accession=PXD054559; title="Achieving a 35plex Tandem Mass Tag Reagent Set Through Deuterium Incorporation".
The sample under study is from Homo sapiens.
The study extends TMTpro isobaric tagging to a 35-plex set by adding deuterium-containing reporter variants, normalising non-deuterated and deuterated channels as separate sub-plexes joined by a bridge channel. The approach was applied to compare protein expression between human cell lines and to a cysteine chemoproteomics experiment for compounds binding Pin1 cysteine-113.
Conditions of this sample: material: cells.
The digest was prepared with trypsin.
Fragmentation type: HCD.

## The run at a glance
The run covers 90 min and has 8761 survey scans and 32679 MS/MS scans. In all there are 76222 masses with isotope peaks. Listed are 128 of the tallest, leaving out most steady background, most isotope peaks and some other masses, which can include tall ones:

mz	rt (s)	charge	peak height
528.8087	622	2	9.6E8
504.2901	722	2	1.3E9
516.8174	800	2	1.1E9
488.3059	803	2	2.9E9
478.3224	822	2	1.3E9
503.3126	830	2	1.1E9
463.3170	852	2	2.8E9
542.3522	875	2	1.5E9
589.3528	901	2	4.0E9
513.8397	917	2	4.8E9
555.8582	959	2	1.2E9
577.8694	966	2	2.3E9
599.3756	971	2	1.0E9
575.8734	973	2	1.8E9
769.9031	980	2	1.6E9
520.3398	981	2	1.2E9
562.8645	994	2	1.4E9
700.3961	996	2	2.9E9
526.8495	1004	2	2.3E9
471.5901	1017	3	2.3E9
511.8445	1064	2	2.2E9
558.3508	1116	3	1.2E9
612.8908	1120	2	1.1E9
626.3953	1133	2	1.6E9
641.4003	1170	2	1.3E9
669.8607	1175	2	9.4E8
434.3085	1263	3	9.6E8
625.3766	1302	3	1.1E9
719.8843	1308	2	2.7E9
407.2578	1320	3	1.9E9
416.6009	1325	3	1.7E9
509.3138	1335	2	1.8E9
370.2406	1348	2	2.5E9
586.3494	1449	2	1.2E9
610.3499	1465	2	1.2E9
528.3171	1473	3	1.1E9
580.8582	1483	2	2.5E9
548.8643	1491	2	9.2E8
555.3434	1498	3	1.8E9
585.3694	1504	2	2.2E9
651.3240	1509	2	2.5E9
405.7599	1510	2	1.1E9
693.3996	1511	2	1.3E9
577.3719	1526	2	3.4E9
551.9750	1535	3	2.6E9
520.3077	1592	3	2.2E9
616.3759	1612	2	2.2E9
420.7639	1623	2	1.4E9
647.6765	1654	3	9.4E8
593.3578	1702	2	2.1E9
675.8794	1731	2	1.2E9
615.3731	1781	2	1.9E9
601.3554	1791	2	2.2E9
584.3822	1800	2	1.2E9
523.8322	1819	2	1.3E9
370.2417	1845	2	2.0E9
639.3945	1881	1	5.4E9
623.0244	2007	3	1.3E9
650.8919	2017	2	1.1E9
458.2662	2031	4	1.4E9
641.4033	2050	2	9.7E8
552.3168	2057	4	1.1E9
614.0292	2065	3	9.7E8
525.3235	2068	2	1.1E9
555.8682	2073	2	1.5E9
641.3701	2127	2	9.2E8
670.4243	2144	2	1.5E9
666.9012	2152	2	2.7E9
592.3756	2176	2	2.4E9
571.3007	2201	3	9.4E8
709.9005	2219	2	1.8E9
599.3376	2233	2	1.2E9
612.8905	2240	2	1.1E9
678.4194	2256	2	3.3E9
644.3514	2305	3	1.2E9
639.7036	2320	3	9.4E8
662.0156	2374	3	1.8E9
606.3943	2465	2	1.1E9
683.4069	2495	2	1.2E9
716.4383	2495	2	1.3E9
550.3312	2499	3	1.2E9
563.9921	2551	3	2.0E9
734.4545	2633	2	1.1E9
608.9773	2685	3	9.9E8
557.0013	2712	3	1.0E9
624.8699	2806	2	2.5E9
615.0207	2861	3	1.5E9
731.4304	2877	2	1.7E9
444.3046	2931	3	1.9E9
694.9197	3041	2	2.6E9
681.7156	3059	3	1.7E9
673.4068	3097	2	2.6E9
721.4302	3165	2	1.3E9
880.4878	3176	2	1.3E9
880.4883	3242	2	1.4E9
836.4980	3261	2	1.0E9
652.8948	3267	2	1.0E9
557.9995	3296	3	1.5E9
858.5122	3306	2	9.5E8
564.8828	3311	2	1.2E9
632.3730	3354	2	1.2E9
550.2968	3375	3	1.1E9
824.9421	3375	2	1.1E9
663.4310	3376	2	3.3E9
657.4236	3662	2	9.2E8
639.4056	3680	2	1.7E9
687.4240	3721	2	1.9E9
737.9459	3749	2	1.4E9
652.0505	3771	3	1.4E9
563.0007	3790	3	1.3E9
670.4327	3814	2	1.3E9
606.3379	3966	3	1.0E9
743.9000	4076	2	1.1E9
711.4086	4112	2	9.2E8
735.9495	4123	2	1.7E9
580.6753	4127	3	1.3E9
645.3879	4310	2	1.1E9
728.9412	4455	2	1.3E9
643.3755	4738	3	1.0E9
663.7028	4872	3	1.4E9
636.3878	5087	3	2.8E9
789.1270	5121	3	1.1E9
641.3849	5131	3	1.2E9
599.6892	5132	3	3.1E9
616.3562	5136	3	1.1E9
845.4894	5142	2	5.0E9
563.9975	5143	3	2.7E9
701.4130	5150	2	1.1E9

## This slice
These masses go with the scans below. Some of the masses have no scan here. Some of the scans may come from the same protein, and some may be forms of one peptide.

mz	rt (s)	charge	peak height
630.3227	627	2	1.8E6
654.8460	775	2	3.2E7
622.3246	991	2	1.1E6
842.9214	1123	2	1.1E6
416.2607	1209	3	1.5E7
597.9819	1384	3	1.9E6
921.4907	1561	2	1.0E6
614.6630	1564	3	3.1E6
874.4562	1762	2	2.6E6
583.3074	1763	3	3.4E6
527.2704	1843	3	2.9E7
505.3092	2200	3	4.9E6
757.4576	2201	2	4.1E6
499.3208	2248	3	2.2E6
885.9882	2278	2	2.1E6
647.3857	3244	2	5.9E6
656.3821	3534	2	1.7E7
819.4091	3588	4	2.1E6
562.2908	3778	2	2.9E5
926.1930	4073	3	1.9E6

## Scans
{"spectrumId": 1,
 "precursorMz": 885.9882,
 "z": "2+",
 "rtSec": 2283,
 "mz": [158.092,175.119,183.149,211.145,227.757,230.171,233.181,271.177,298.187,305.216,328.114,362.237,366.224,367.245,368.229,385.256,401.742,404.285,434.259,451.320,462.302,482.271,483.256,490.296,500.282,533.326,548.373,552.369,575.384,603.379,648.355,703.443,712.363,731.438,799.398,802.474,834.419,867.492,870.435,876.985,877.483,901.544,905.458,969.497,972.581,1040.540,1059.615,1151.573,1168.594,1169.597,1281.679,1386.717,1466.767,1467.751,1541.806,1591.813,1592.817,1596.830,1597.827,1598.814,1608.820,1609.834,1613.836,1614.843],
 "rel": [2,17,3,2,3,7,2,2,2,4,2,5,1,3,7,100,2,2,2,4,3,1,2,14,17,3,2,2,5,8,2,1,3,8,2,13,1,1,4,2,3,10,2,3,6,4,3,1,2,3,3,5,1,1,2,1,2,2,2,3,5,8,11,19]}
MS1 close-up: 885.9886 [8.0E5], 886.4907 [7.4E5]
What each peak is:
m/z 158.092: y1-NH3
m/z 175.119: y1
m/z 183.149: int PI-CO
m/z 211.145: int PI
m/z 271.177: y2-NH3
m/z 305.216: cleaved tag
m/z 328.114: int PDD
m/z 362.237: b1
m/z 367.245: y3-H2O
m/z 368.229: y3-NH3
m/z 385.256: y3
m/z 462.302: a2
m/z 482.271: y4-H2O
m/z 483.256: y4-NH3
m/z 490.296: b2
m/z 500.282: y4
m/z 575.384: a3
m/z 603.379: b3
m/z 703.443: a4
m/z 712.363: y6
m/z 731.438: b4
m/z 799.398: y7
m/z 802.474: b5
m/z 870.435: y8
m/z 876.985: prec-H2O++
m/z 877.483: prec-NH3++
m/z 901.544: b6
m/z 969.497: y9
m/z 972.581: b7
m/z 1040.540: y10
m/z 1059.615: b8
m/z 1151.573: y11-NH3
m/z 1168.594: y11
m/z 1169.597: y11 isotope
m/z 1281.679: y12
m/z 1386.717: b11
Potential peptides:
  (+304.21)-GQIQAVASPDDPIR - 0.99

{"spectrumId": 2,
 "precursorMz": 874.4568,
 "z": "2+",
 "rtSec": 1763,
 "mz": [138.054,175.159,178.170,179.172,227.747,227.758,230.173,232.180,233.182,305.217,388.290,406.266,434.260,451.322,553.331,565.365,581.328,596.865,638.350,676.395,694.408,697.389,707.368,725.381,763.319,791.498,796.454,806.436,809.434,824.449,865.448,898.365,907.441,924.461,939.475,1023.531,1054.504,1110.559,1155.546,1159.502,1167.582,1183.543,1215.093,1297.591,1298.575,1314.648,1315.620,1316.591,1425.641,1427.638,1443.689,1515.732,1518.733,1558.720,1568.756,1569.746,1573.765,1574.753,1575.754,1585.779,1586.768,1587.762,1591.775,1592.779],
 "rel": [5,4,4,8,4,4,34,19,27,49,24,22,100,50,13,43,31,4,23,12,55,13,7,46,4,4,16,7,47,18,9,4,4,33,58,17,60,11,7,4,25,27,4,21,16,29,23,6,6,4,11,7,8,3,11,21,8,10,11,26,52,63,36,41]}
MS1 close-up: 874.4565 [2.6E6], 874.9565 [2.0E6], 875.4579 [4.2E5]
What each peak is:
m/z 305.217: cleaved tag
m/z 406.266: a1
m/z 434.260: b1
m/z 451.322: y1
m/z 553.331: a2
m/z 565.365: y2
m/z 581.328: b2
m/z 638.350: b3
m/z 676.395: y3-H2O
m/z 694.408: y3
m/z 697.389: a4
m/z 707.368: b4-H2O
m/z 725.381: b4
m/z 796.454: a5
m/z 806.436: b5-H2O
m/z 809.434: y4
m/z 824.449: b5
m/z 865.448: prec-H2O++
m/z 907.441: y5-NH3
m/z 924.461: y5
m/z 939.475: b6
m/z 1023.531: y6
m/z 1054.504: b7
m/z 1110.559: y7
m/z 1155.546: a8
m/z 1167.582: y8
m/z 1183.543: b8
m/z 1297.591: b9
m/z 1314.648: y9
Potential peptides:
  (+304.21)-EFGSVDDENK(+304.21) - 0.99

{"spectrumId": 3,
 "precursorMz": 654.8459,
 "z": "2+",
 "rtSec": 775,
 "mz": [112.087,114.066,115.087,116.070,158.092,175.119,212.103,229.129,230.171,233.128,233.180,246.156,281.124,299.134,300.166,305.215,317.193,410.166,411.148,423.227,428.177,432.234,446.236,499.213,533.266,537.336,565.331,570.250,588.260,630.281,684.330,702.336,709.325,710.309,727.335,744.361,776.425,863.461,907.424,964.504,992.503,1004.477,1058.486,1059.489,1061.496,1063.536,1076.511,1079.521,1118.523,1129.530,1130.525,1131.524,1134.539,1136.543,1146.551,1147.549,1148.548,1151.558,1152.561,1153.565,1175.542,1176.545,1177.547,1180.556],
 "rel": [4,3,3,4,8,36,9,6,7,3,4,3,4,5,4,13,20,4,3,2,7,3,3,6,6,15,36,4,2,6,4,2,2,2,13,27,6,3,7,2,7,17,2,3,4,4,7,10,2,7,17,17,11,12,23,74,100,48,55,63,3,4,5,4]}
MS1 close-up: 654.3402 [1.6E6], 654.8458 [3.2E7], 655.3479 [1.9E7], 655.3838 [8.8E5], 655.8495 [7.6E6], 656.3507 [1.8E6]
What each peak is:
m/z 112.087: Imm-R-NH3
m/z 158.092: y1-NH3
m/z 175.119: y1
m/z 229.129: y2-NH3
m/z 246.156: y2
m/z 281.124: int PNS-H2O
m/z 299.134: int PNS
m/z 300.166: y3-NH3
m/z 305.215: cleaved tag
m/z 317.193: y3
m/z 428.177: int PNSE
m/z 446.236: y4
m/z 499.213: int PNSEA
m/z 533.266: y5
m/z 537.336: a2
m/z 565.331: b2
m/z 570.250: int PNSEAA
m/z 630.281: y6-NH3
m/z 727.335: y7-NH3
m/z 744.361: y7
m/z 776.425: b4
m/z 863.461: b5
m/z 907.424: y8
m/z 964.504: a6
m/z 992.503: b6
m/z 1063.536: b7
Potential peptides:
  (+304.21)-PYPNSEAAR - 0.99

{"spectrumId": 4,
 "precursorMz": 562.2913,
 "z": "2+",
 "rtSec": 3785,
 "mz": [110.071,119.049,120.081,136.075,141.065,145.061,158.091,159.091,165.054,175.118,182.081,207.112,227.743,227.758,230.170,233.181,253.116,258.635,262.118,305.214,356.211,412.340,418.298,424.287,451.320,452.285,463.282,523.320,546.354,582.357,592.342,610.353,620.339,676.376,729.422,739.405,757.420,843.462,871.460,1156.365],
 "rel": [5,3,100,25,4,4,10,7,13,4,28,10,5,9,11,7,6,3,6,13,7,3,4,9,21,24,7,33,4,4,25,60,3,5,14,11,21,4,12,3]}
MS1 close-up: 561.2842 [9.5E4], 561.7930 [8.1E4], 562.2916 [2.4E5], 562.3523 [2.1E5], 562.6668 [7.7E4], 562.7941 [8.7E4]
What each peak is:
m/z 120.081: Imm-F
m/z 136.075: Imm-Y
m/z 182.081: y1
m/z 253.116: y2
m/z 262.118: int FN
m/z 305.214: cleaved tag
m/z 424.287: a1
m/z 452.285: b1
m/z 523.320: b2
m/z 582.357: a3
m/z 592.342: b3-H2O
m/z 610.353: b3
m/z 729.422: a4
m/z 739.405: b4-H2O
m/z 757.420: b4
m/z 871.460: b5
Potential peptides:
  (+304.21)-FASFNAY - 0.99

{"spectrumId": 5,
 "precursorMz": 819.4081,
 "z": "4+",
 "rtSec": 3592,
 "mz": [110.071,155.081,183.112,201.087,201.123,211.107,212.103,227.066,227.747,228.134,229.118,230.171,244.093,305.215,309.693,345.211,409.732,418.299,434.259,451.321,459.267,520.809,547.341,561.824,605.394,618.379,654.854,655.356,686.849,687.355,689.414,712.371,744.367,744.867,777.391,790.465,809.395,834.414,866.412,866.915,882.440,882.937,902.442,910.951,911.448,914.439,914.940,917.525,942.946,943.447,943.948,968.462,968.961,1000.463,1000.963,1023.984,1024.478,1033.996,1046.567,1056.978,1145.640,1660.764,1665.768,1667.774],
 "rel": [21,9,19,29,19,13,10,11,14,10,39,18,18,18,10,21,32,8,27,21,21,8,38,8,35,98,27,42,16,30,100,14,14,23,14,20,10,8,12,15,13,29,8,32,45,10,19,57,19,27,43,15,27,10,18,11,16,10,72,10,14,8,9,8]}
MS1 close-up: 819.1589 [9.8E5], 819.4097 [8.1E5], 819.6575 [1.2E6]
What each peak is:
m/z 305.215: cleaved tag
m/z 434.259: b1
m/z 451.321: y1
m/z 547.341: b2
m/z 605.394: y3
m/z 618.379: b3
m/z 654.854: y9-CH4SO++
m/z 655.356: y9-CH4SO++ isotope
m/z 686.849: y9++
m/z 687.355: y9++ isotope
m/z 689.414: b4
m/z 712.371: y10-CH4SO++
m/z 744.367: y10++
m/z 744.867: y10++ isotope
m/z 882.440: y13-CH4SO++
m/z 882.937: y13-CH4SO++ isotope
m/z 910.951: y14-CH4SO++
m/z 911.448: y14-CH4SO++ isotope
m/z 914.439: y13++
m/z 914.940: y13++ isotope
m/z 917.525: b6
m/z 942.946: y14++
m/z 943.447: y14++ isotope
m/z 943.948: y14++ 2nd isotope
m/z 968.462: y15-CH4SO++
m/z 968.961: y15-CH4SO++ isotope
m/z 1000.463: y15++
m/z 1000.963: y15++ isotope
m/z 1046.567: b7
m/z 1145.640: b8
Potential peptides:
  (+304.21)-ELAAEVEVQDGPNEDGEMFM(+15.99)RPGK(+304.21) at M+2 - 0.55
  (+304.21)-ELAAEVEVQDGPNEDGEM(+15.99)FMRPGK(+304.21) at M+2 - 0.45
Positional isomers that this scan does not fully resolve.

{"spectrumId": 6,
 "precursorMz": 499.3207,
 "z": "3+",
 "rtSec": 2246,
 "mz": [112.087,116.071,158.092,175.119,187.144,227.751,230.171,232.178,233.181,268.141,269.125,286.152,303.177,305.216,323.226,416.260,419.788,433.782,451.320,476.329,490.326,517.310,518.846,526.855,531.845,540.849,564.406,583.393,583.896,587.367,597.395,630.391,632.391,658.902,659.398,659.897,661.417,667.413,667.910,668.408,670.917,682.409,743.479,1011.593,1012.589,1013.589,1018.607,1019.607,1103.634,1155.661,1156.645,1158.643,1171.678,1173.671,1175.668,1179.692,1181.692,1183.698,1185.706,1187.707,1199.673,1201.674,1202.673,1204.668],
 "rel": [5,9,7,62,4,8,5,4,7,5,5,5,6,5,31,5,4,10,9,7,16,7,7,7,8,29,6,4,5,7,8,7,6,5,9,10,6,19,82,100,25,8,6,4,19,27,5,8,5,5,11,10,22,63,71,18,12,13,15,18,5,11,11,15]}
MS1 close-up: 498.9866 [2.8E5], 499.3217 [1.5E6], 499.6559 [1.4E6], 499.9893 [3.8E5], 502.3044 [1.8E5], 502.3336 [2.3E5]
What each peak is:
m/z 112.087: Imm-R-NH3
m/z 158.092: y1-NH3
m/z 175.119: y1
m/z 286.152: y2-NH3
m/z 303.177: y2
m/z 305.216: cleaved tag
m/z 416.260: y3
m/z 433.782: b2++
m/z 490.326: b3++
m/z 517.310: y4
m/z 531.845: y6++
m/z 540.849: b4++
m/z 597.395: b5++
m/z 630.391: y5
m/z 661.417: b6++
Potential peptides:
  (+304.21)-EK(+304.21)LTLQR - 0.99

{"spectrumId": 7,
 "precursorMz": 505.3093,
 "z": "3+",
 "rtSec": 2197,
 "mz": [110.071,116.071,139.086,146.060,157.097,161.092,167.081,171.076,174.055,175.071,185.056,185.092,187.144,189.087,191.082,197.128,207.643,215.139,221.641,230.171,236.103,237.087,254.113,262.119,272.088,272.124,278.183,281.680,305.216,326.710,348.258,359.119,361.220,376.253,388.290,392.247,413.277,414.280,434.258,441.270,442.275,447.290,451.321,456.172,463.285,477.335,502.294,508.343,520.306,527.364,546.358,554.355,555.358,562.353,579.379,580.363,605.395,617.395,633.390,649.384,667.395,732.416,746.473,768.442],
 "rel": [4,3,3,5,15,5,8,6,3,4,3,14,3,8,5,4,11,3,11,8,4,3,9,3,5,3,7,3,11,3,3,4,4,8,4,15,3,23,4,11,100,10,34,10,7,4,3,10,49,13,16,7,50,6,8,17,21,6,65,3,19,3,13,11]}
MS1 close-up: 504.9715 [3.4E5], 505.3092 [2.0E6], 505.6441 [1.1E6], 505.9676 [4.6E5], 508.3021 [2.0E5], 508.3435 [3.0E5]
What each peak is:
m/z 281.680: y2-H2O++
m/z 305.216: cleaved tag
m/z 348.258: a1
m/z 376.253: b1
m/z 441.270: y5++
m/z 451.321: y1
m/z 463.285: b2
m/z 502.294: b3-H2O
m/z 520.306: b3
m/z 562.353: y2-H2O
m/z 580.363: y2
m/z 605.395: a4
m/z 633.390: b4
m/z 649.384: y3-H2O
m/z 667.395: y3
m/z 746.473: b5
m/z 768.442: y4
Potential peptides:
  (+304.21)-ASGILTSEK(+304.21) - 0.99

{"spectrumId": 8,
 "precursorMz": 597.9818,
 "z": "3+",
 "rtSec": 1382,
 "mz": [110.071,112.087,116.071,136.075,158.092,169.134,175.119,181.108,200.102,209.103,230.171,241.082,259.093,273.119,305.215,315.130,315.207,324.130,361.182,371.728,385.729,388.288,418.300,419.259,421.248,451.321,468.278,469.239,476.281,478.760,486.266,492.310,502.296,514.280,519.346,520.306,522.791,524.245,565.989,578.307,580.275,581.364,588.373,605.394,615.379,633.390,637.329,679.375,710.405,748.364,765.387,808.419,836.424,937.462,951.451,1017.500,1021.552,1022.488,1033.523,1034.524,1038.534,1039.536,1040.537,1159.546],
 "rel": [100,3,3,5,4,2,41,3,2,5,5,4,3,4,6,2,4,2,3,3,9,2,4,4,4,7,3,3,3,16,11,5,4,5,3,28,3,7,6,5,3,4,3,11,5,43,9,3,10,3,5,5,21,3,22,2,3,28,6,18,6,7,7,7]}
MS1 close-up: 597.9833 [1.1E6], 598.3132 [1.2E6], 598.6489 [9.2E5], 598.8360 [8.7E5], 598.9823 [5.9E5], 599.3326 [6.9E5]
What each peak is:
m/z 110.071: Imm-H
m/z 112.087: Imm-R-NH3
m/z 136.075: Imm-Y
m/z 158.092: y1-NH3
m/z 175.119: y1
m/z 181.108: int HA-CO
m/z 200.102: int AQ
m/z 209.103: int HA
m/z 273.119: y2-NH3
m/z 305.215: cleaved tag
m/z 315.130: int DAQ
m/z 324.130: int HAD
m/z 361.182: y3
m/z 385.729: b5++
m/z 419.259: b2
m/z 421.248: b6++
m/z 478.760: b7++
m/z 492.310: a3
m/z 502.296: b3-H2O
m/z 514.280: b8++
m/z 520.306: b3
m/z 524.245: y4
m/z 578.307: b9++
m/z 580.275: y10++
m/z 605.394: a4
m/z 615.379: b4-H2O
m/z 633.390: b4
m/z 637.329: y5
m/z 748.364: y6-NH3
m/z 765.387: y6
m/z 836.424: y7
m/z 951.451: y8
m/z 1022.488: y9
m/z 1159.546: y10
Potential peptides:
  (+304.21)-GGTLHADAQLYADR - 0.99

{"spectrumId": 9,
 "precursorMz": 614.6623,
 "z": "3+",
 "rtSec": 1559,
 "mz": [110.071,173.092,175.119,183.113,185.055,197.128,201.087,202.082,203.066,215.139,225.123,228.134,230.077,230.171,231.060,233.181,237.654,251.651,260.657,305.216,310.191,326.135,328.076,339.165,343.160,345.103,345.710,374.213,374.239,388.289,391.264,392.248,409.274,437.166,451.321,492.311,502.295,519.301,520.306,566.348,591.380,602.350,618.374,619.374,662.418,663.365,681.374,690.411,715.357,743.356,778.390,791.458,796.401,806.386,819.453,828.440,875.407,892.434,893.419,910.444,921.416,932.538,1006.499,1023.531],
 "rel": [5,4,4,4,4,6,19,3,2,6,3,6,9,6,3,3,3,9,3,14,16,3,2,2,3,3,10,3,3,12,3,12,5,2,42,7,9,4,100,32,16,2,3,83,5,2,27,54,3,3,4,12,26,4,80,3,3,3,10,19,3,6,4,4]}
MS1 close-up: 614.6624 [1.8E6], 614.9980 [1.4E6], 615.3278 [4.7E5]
What each peak is:
m/z 173.092: int AE-CO
m/z 201.087: int AE
m/z 202.082: int ND-CO
m/z 203.066: int DD-CO
m/z 228.134: int QV
m/z 230.077: int ND
m/z 231.060: int DD
m/z 305.216: cleaved tag
m/z 343.160: int LND
m/z 345.103: int NDD
m/z 392.248: b1
m/z 451.321: y1
m/z 492.311: a2
m/z 502.295: b2-H2O
m/z 520.306: b2
m/z 566.348: y2
m/z 591.380: a3
m/z 602.350: b3-NH3
m/z 619.374: b3
m/z 662.418: a4
m/z 663.365: y3-H2O
m/z 681.374: y3
m/z 690.411: b4
m/z 778.390: y4-H2O
m/z 791.458: a5
m/z 796.401: y4
m/z 819.453: b5
m/z 892.434: y5-H2O
m/z 893.419: y5-NH3
m/z 910.444: y5
m/z 932.538: b6
m/z 1006.499: y6-NH3
m/z 1023.531: y6
Potential peptides:
  (+304.21)-SQVAELNDDDK(+304.21) - 0.99

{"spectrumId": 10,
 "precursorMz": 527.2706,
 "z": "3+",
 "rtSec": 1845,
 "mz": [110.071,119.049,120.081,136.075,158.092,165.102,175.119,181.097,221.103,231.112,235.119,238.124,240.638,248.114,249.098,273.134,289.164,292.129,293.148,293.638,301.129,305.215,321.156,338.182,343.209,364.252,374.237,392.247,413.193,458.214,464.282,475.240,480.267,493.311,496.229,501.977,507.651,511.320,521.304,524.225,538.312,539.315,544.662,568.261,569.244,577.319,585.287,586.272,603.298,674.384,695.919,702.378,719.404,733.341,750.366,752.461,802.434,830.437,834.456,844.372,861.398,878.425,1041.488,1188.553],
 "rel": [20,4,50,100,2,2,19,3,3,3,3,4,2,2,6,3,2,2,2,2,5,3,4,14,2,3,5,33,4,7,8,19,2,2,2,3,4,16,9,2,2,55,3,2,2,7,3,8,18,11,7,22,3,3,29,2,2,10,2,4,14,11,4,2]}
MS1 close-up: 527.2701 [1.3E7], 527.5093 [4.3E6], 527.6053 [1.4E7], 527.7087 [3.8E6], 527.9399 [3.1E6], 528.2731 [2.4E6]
What each peak is:
m/z 110.071: Imm-H
m/z 120.081: Imm-F
m/z 136.075: Imm-Y
m/z 158.092: y1-NH3
m/z 175.119: y1
m/z 238.124: y3++
m/z 273.134: int HY-CO
m/z 292.129: int YQ
m/z 293.638: y4-NH3++
m/z 301.129: int HY
m/z 305.215: cleaved tag
m/z 321.156: y2-NH3
m/z 338.182: y2
m/z 364.252: a1
m/z 392.247: b1
m/z 413.193: int FQH
m/z 458.214: y3-NH3
m/z 475.240: y3
m/z 511.320: a2
m/z 521.304: b2-H2O
m/z 539.315: b2
m/z 585.287: y4-H2O
m/z 586.272: y4-NH3
m/z 603.298: y4
m/z 674.384: a3
m/z 702.378: b3
m/z 733.341: y5-NH3
m/z 750.366: y5
m/z 830.437: b4
m/z 861.398: y6-NH3
m/z 878.425: y6
m/z 1041.488: y7
m/z 1188.553: y8
Potential peptides:
  (+304.21)-SFYQFQHYR - 0.99

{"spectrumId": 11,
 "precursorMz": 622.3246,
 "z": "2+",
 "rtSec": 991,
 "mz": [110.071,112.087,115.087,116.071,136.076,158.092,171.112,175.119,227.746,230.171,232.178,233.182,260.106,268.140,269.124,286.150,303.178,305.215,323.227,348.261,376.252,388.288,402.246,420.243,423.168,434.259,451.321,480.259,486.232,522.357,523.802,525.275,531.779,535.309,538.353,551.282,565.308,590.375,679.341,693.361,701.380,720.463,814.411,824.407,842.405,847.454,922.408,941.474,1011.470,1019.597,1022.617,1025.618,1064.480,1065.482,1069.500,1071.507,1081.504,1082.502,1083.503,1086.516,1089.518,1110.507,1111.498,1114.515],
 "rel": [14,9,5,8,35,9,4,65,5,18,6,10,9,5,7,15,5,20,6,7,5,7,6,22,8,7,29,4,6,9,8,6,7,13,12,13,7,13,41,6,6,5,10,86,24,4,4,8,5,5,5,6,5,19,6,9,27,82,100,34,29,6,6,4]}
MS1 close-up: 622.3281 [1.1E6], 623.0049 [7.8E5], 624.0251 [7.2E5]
What each peak is:
m/z 112.087: Imm-R-NH3
m/z 136.076: Imm-Y
m/z 158.092: y1-NH3
m/z 175.119: y1
m/z 286.150: y2-NH3
m/z 303.178: y2
m/z 305.215: cleaved tag
m/z 402.246: y3
m/z 420.243: b1
m/z 423.168: int MQY
m/z 551.282: b2
m/z 565.308: y4
m/z 679.341: b3
m/z 693.361: y5
m/z 814.411: a4
m/z 824.407: y6
m/z 842.405: b4
m/z 941.474: b5
Potential peptides:
  (+304.21)-DMQYVQR - 0.99

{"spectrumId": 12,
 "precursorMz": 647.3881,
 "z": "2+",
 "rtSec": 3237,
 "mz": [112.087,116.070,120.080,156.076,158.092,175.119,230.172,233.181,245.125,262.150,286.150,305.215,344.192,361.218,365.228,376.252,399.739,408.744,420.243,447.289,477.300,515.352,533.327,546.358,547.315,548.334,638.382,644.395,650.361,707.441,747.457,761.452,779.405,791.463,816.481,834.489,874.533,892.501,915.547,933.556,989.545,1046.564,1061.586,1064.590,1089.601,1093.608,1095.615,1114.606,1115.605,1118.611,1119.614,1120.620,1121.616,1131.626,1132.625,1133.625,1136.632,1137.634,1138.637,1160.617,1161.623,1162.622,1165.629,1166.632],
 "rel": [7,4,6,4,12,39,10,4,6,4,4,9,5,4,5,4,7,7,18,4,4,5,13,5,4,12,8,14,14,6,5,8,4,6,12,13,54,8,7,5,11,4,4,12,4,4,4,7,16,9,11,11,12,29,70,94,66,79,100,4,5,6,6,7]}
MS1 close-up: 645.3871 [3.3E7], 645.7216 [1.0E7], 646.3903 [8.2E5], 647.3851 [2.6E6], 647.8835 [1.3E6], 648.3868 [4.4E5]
What each peak is:
m/z 112.087: Imm-R-NH3
m/z 158.092: y1-NH3
m/z 175.119: y1
m/z 245.125: y2-NH3
m/z 262.150: y2
m/z 305.215: cleaved tag
m/z 344.192: y3-NH3
m/z 361.218: y3
m/z 420.243: b1
m/z 533.327: b2
m/z 547.315: y5
m/z 638.382: prec-H2O++
m/z 747.457: b4
m/z 761.452: y7
m/z 816.481: b5-H2O
m/z 834.489: b5
m/z 874.533: y8
m/z 915.547: b6-H2O
m/z 933.556: b6
Potential peptides:
  (+304.21)-DILTSVVSR - 0.99

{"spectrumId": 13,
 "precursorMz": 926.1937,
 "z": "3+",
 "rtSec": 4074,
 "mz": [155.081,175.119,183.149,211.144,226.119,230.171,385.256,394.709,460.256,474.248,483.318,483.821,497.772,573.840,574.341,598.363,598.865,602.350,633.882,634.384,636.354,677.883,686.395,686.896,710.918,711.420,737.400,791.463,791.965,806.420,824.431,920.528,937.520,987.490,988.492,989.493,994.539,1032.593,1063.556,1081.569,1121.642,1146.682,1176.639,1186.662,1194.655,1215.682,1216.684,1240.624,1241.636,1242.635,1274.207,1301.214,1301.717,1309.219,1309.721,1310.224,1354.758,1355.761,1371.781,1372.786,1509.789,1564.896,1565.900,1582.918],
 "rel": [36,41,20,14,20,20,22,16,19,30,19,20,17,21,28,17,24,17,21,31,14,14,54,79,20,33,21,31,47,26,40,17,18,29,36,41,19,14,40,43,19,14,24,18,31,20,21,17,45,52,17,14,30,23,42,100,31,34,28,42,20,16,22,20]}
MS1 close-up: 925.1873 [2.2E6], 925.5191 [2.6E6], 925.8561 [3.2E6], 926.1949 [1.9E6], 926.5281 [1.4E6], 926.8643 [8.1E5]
What each peak is:
m/z 175.119: y1
m/z 226.119: int PAG
m/z 385.256: y3
m/z 573.840: y11++
m/z 574.341: y11++ isotope
m/z 602.350: y12++
m/z 636.354: b3
m/z 677.883: y14-NH3++
m/z 686.395: y14++
m/z 686.896: y14++ isotope
m/z 737.400: b4
m/z 791.463: y16++
m/z 791.965: y16++ isotope
m/z 806.420: b5-H2O
m/z 824.431: b5
m/z 937.520: b6
m/z 994.539: b7
m/z 1032.593: y10-NH3
m/z 1063.556: b8-H2O
m/z 1081.569: b8
m/z 1146.682: y11
m/z 1176.639: b9-H2O
m/z 1186.662: y12-NH3
m/z 1194.655: b9
m/z 1354.758: y14-NH3
m/z 1355.761: y14-NH3 isotope
m/z 1371.781: y14
m/z 1372.786: y14 isotope
m/z 1564.896: y16-NH3
m/z 1565.900: y16-NH3 isotope
Potential peptides:
  (+304.21)-TETTSLGSLPLPAGPPATAPARPLR at M+1 - 0.85

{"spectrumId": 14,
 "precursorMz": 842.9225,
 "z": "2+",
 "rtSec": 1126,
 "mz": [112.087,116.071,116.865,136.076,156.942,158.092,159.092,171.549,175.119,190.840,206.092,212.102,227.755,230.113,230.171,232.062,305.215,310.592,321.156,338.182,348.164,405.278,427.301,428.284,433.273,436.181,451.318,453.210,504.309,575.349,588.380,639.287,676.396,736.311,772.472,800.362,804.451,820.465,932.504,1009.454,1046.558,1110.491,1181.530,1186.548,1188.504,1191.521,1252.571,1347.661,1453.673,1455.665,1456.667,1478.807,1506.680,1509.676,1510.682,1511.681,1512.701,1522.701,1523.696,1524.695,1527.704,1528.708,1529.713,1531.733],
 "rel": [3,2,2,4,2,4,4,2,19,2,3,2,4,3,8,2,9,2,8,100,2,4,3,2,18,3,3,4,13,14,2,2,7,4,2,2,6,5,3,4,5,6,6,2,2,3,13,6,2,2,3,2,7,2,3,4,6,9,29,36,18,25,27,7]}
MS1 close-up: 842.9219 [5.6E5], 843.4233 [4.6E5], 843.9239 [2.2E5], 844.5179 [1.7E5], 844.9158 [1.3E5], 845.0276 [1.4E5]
What each peak is:
m/z 112.087: Imm-R-NH3
m/z 136.076: Imm-Y
m/z 158.092: y1-NH3
m/z 159.092: Imm-W
m/z 175.119: y1
m/z 212.102: int TQ-H2O
m/z 230.113: int TQ
m/z 305.215: cleaved tag
m/z 321.156: y2-NH3
m/z 338.182: y2
m/z 405.278: a1
m/z 433.273: b1
m/z 436.181: y3-NH3
m/z 453.210: y3
m/z 504.309: b2
m/z 575.349: b3
m/z 639.287: y4
m/z 676.396: b4
m/z 736.311: y5-NH3
m/z 804.451: b5
m/z 932.504: b6
m/z 1009.454: y7
m/z 1046.558: b7
m/z 1110.491: y8
m/z 1181.530: y9
m/z 1252.571: y10
m/z 1347.661: b9
Potential peptides:
  (+304.21)-QAATQQNWDYR - 0.99

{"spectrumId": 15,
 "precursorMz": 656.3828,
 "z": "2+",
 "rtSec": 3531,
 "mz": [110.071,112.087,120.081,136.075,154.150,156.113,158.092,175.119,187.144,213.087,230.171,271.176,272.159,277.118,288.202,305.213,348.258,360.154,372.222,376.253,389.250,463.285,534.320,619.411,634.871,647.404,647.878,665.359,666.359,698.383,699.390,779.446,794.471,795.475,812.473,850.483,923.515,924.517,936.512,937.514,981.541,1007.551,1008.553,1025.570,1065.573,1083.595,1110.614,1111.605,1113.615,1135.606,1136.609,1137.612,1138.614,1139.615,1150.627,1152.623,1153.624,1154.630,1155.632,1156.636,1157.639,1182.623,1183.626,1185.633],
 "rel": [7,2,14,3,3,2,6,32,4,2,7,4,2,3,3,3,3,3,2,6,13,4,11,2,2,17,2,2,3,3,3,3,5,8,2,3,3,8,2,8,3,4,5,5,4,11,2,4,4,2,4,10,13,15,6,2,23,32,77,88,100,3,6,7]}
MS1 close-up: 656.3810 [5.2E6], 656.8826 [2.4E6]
What each peak is:
m/z 112.087: Imm-R-NH3
m/z 120.081: Imm-F
m/z 158.092: y1-NH3
m/z 175.119: y1
m/z 271.176: y2-NH3
m/z 272.159: int SAL
m/z 288.202: y2
m/z 305.213: cleaved tag
m/z 348.258: a1
m/z 372.222: y3-NH3
m/z 376.253: b1
m/z 389.250: y3
m/z 463.285: b2
m/z 534.320: b3
m/z 619.411: a4
m/z 647.404: b4
m/z 665.359: y5
m/z 794.471: b5
m/z 923.515: b6
m/z 936.512: y8
Potential peptides:
  (+304.21)-ASALFETIR - 0.99

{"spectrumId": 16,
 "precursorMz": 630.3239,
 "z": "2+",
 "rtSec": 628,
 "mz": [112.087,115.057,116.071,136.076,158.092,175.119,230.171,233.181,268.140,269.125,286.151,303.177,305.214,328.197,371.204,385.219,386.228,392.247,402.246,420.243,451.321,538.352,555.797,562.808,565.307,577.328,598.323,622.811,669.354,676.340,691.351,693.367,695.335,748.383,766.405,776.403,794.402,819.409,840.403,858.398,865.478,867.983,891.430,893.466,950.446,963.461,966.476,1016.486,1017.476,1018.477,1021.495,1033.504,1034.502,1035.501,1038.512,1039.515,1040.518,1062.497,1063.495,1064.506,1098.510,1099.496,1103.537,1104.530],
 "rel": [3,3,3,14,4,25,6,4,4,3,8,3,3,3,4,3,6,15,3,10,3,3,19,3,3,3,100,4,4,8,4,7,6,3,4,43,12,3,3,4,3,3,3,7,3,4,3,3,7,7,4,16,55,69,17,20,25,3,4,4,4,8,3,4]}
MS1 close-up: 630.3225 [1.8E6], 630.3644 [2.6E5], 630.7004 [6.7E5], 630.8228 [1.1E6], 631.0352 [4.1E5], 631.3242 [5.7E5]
Compared with scan 11, this peptide measures about 16.00 Da heavier. Shared peaks include scan 11's b1, y1, y2, y3, y4 and y5. Shifted by that mass: that scan's b3 to 695.335, b4 to 858.398, y6 to 840.403.
What each peak is:
m/z 112.087: Imm-R-NH3
m/z 136.076: Imm-Y
m/z 158.092: y1-NH3
m/z 175.119: y1
m/z 286.151: y2-NH3
m/z 303.177: y2
m/z 305.214: cleaved tag
m/z 385.219: y3-NH3
m/z 392.247: a1
m/z 402.246: y3
m/z 420.243: b1
m/z 565.307: y4
m/z 598.323: prec-CH4SO++
m/z 676.340: y5-NH3
m/z 693.367: y5
m/z 695.335: b3
m/z 776.403: y6-CH4SO
m/z 794.402: b4-CH4SO
m/z 840.403: y6
m/z 858.398: b4
m/z 893.466: b5-CH4SO
Potential peptides:
  (+304.21)-DM(+15.99)QYVQR - 0.99

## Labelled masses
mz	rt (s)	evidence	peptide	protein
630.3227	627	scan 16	(+304.21)-DM(+15.99)QYVQR	ZNF622
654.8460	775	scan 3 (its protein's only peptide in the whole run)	(+304.21)-PYPNSEAAR	CYC1 (rests on one peptide)
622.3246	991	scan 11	(+304.21)-DMQYVQR	ZNF622
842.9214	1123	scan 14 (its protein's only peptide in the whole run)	(+304.21)-QAATQQNWDYR	DCAF11 (rests on one peptide)
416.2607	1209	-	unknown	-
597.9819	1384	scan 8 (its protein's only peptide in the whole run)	(+304.21)-GGTLHADAQLYADR	CADPS2 (rests on one peptide)
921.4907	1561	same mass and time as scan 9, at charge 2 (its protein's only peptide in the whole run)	(+304.21)-SQVAELNDDDK(+304.21)	NIFK (rests on one peptide)
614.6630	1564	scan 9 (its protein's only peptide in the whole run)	(+304.21)-SQVAELNDDDK(+304.21)	NIFK (rests on one peptide)
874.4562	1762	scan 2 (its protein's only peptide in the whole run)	(+304.21)-EFGSVDDENK(+304.21)	KLC1 (rests on one peptide)
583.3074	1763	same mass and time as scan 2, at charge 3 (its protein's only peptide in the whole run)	(+304.21)-EFGSVDDENK(+304.21)	KLC1 (rests on one peptide)
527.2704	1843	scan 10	(+304.21)-SFYQFQHYR	MTREX
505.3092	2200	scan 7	(+304.21)-ASGILTSEK(+304.21)	CEP290
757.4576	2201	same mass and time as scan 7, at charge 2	(+304.21)-ASGILTSEK(+304.21)	CEP290
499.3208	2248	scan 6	(+304.21)-EK(+304.21)LTLQR	CEP290
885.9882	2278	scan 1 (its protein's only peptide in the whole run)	(+304.21)-GQIQAVASPDDPIR	TCP11L1 (rests on one peptide)
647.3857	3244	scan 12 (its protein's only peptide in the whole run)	(+304.21)-DILTSVVSR	TADA1 (rests on one peptide)
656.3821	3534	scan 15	(+304.21)-ASALFETIR	TTC28
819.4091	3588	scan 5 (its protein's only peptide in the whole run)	(+304.21)-ELAAEVEVQDGPNEDGEMFM(+15.99)RPGK(+304.21) at M+2 (site uncertain)	CYC1 (rests on one peptide)
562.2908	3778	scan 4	(+304.21)-FASFNAY	ZNF622
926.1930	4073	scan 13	(+304.21)-TETTSLGSLPLPAGPPATAPARPLR at M+1	TTC28

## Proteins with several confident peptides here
- Scans 3 and 5: 2 peptides of Cytochrome c1, heme protein, mitochondrial (CYC1, P08574). These scans cover residues 147-170 and 178-186 of its 325 residues.
- Scans 4, 11 and 16: 2 peptides of Cytoplasmic 60S subunit biogenesis factor ZNF622 (ZNF622, Q969S3). These scans cover residues 76-82 and 444-450 of its 477 residues.
- Scans 6 and 7: 2 peptides of Centrosomal protein of 290 kDa (CEP290, O15078). These scans cover residues 1956-1962 and 2154-2162 of its 2479 residues.
- Scans 13 and 15: 2 peptides of Tetratricopeptide repeat protein 28 (TTC28, Q96AY4). These scans cover residues 1143-1151 and 2436-2460 of its 2481 residues.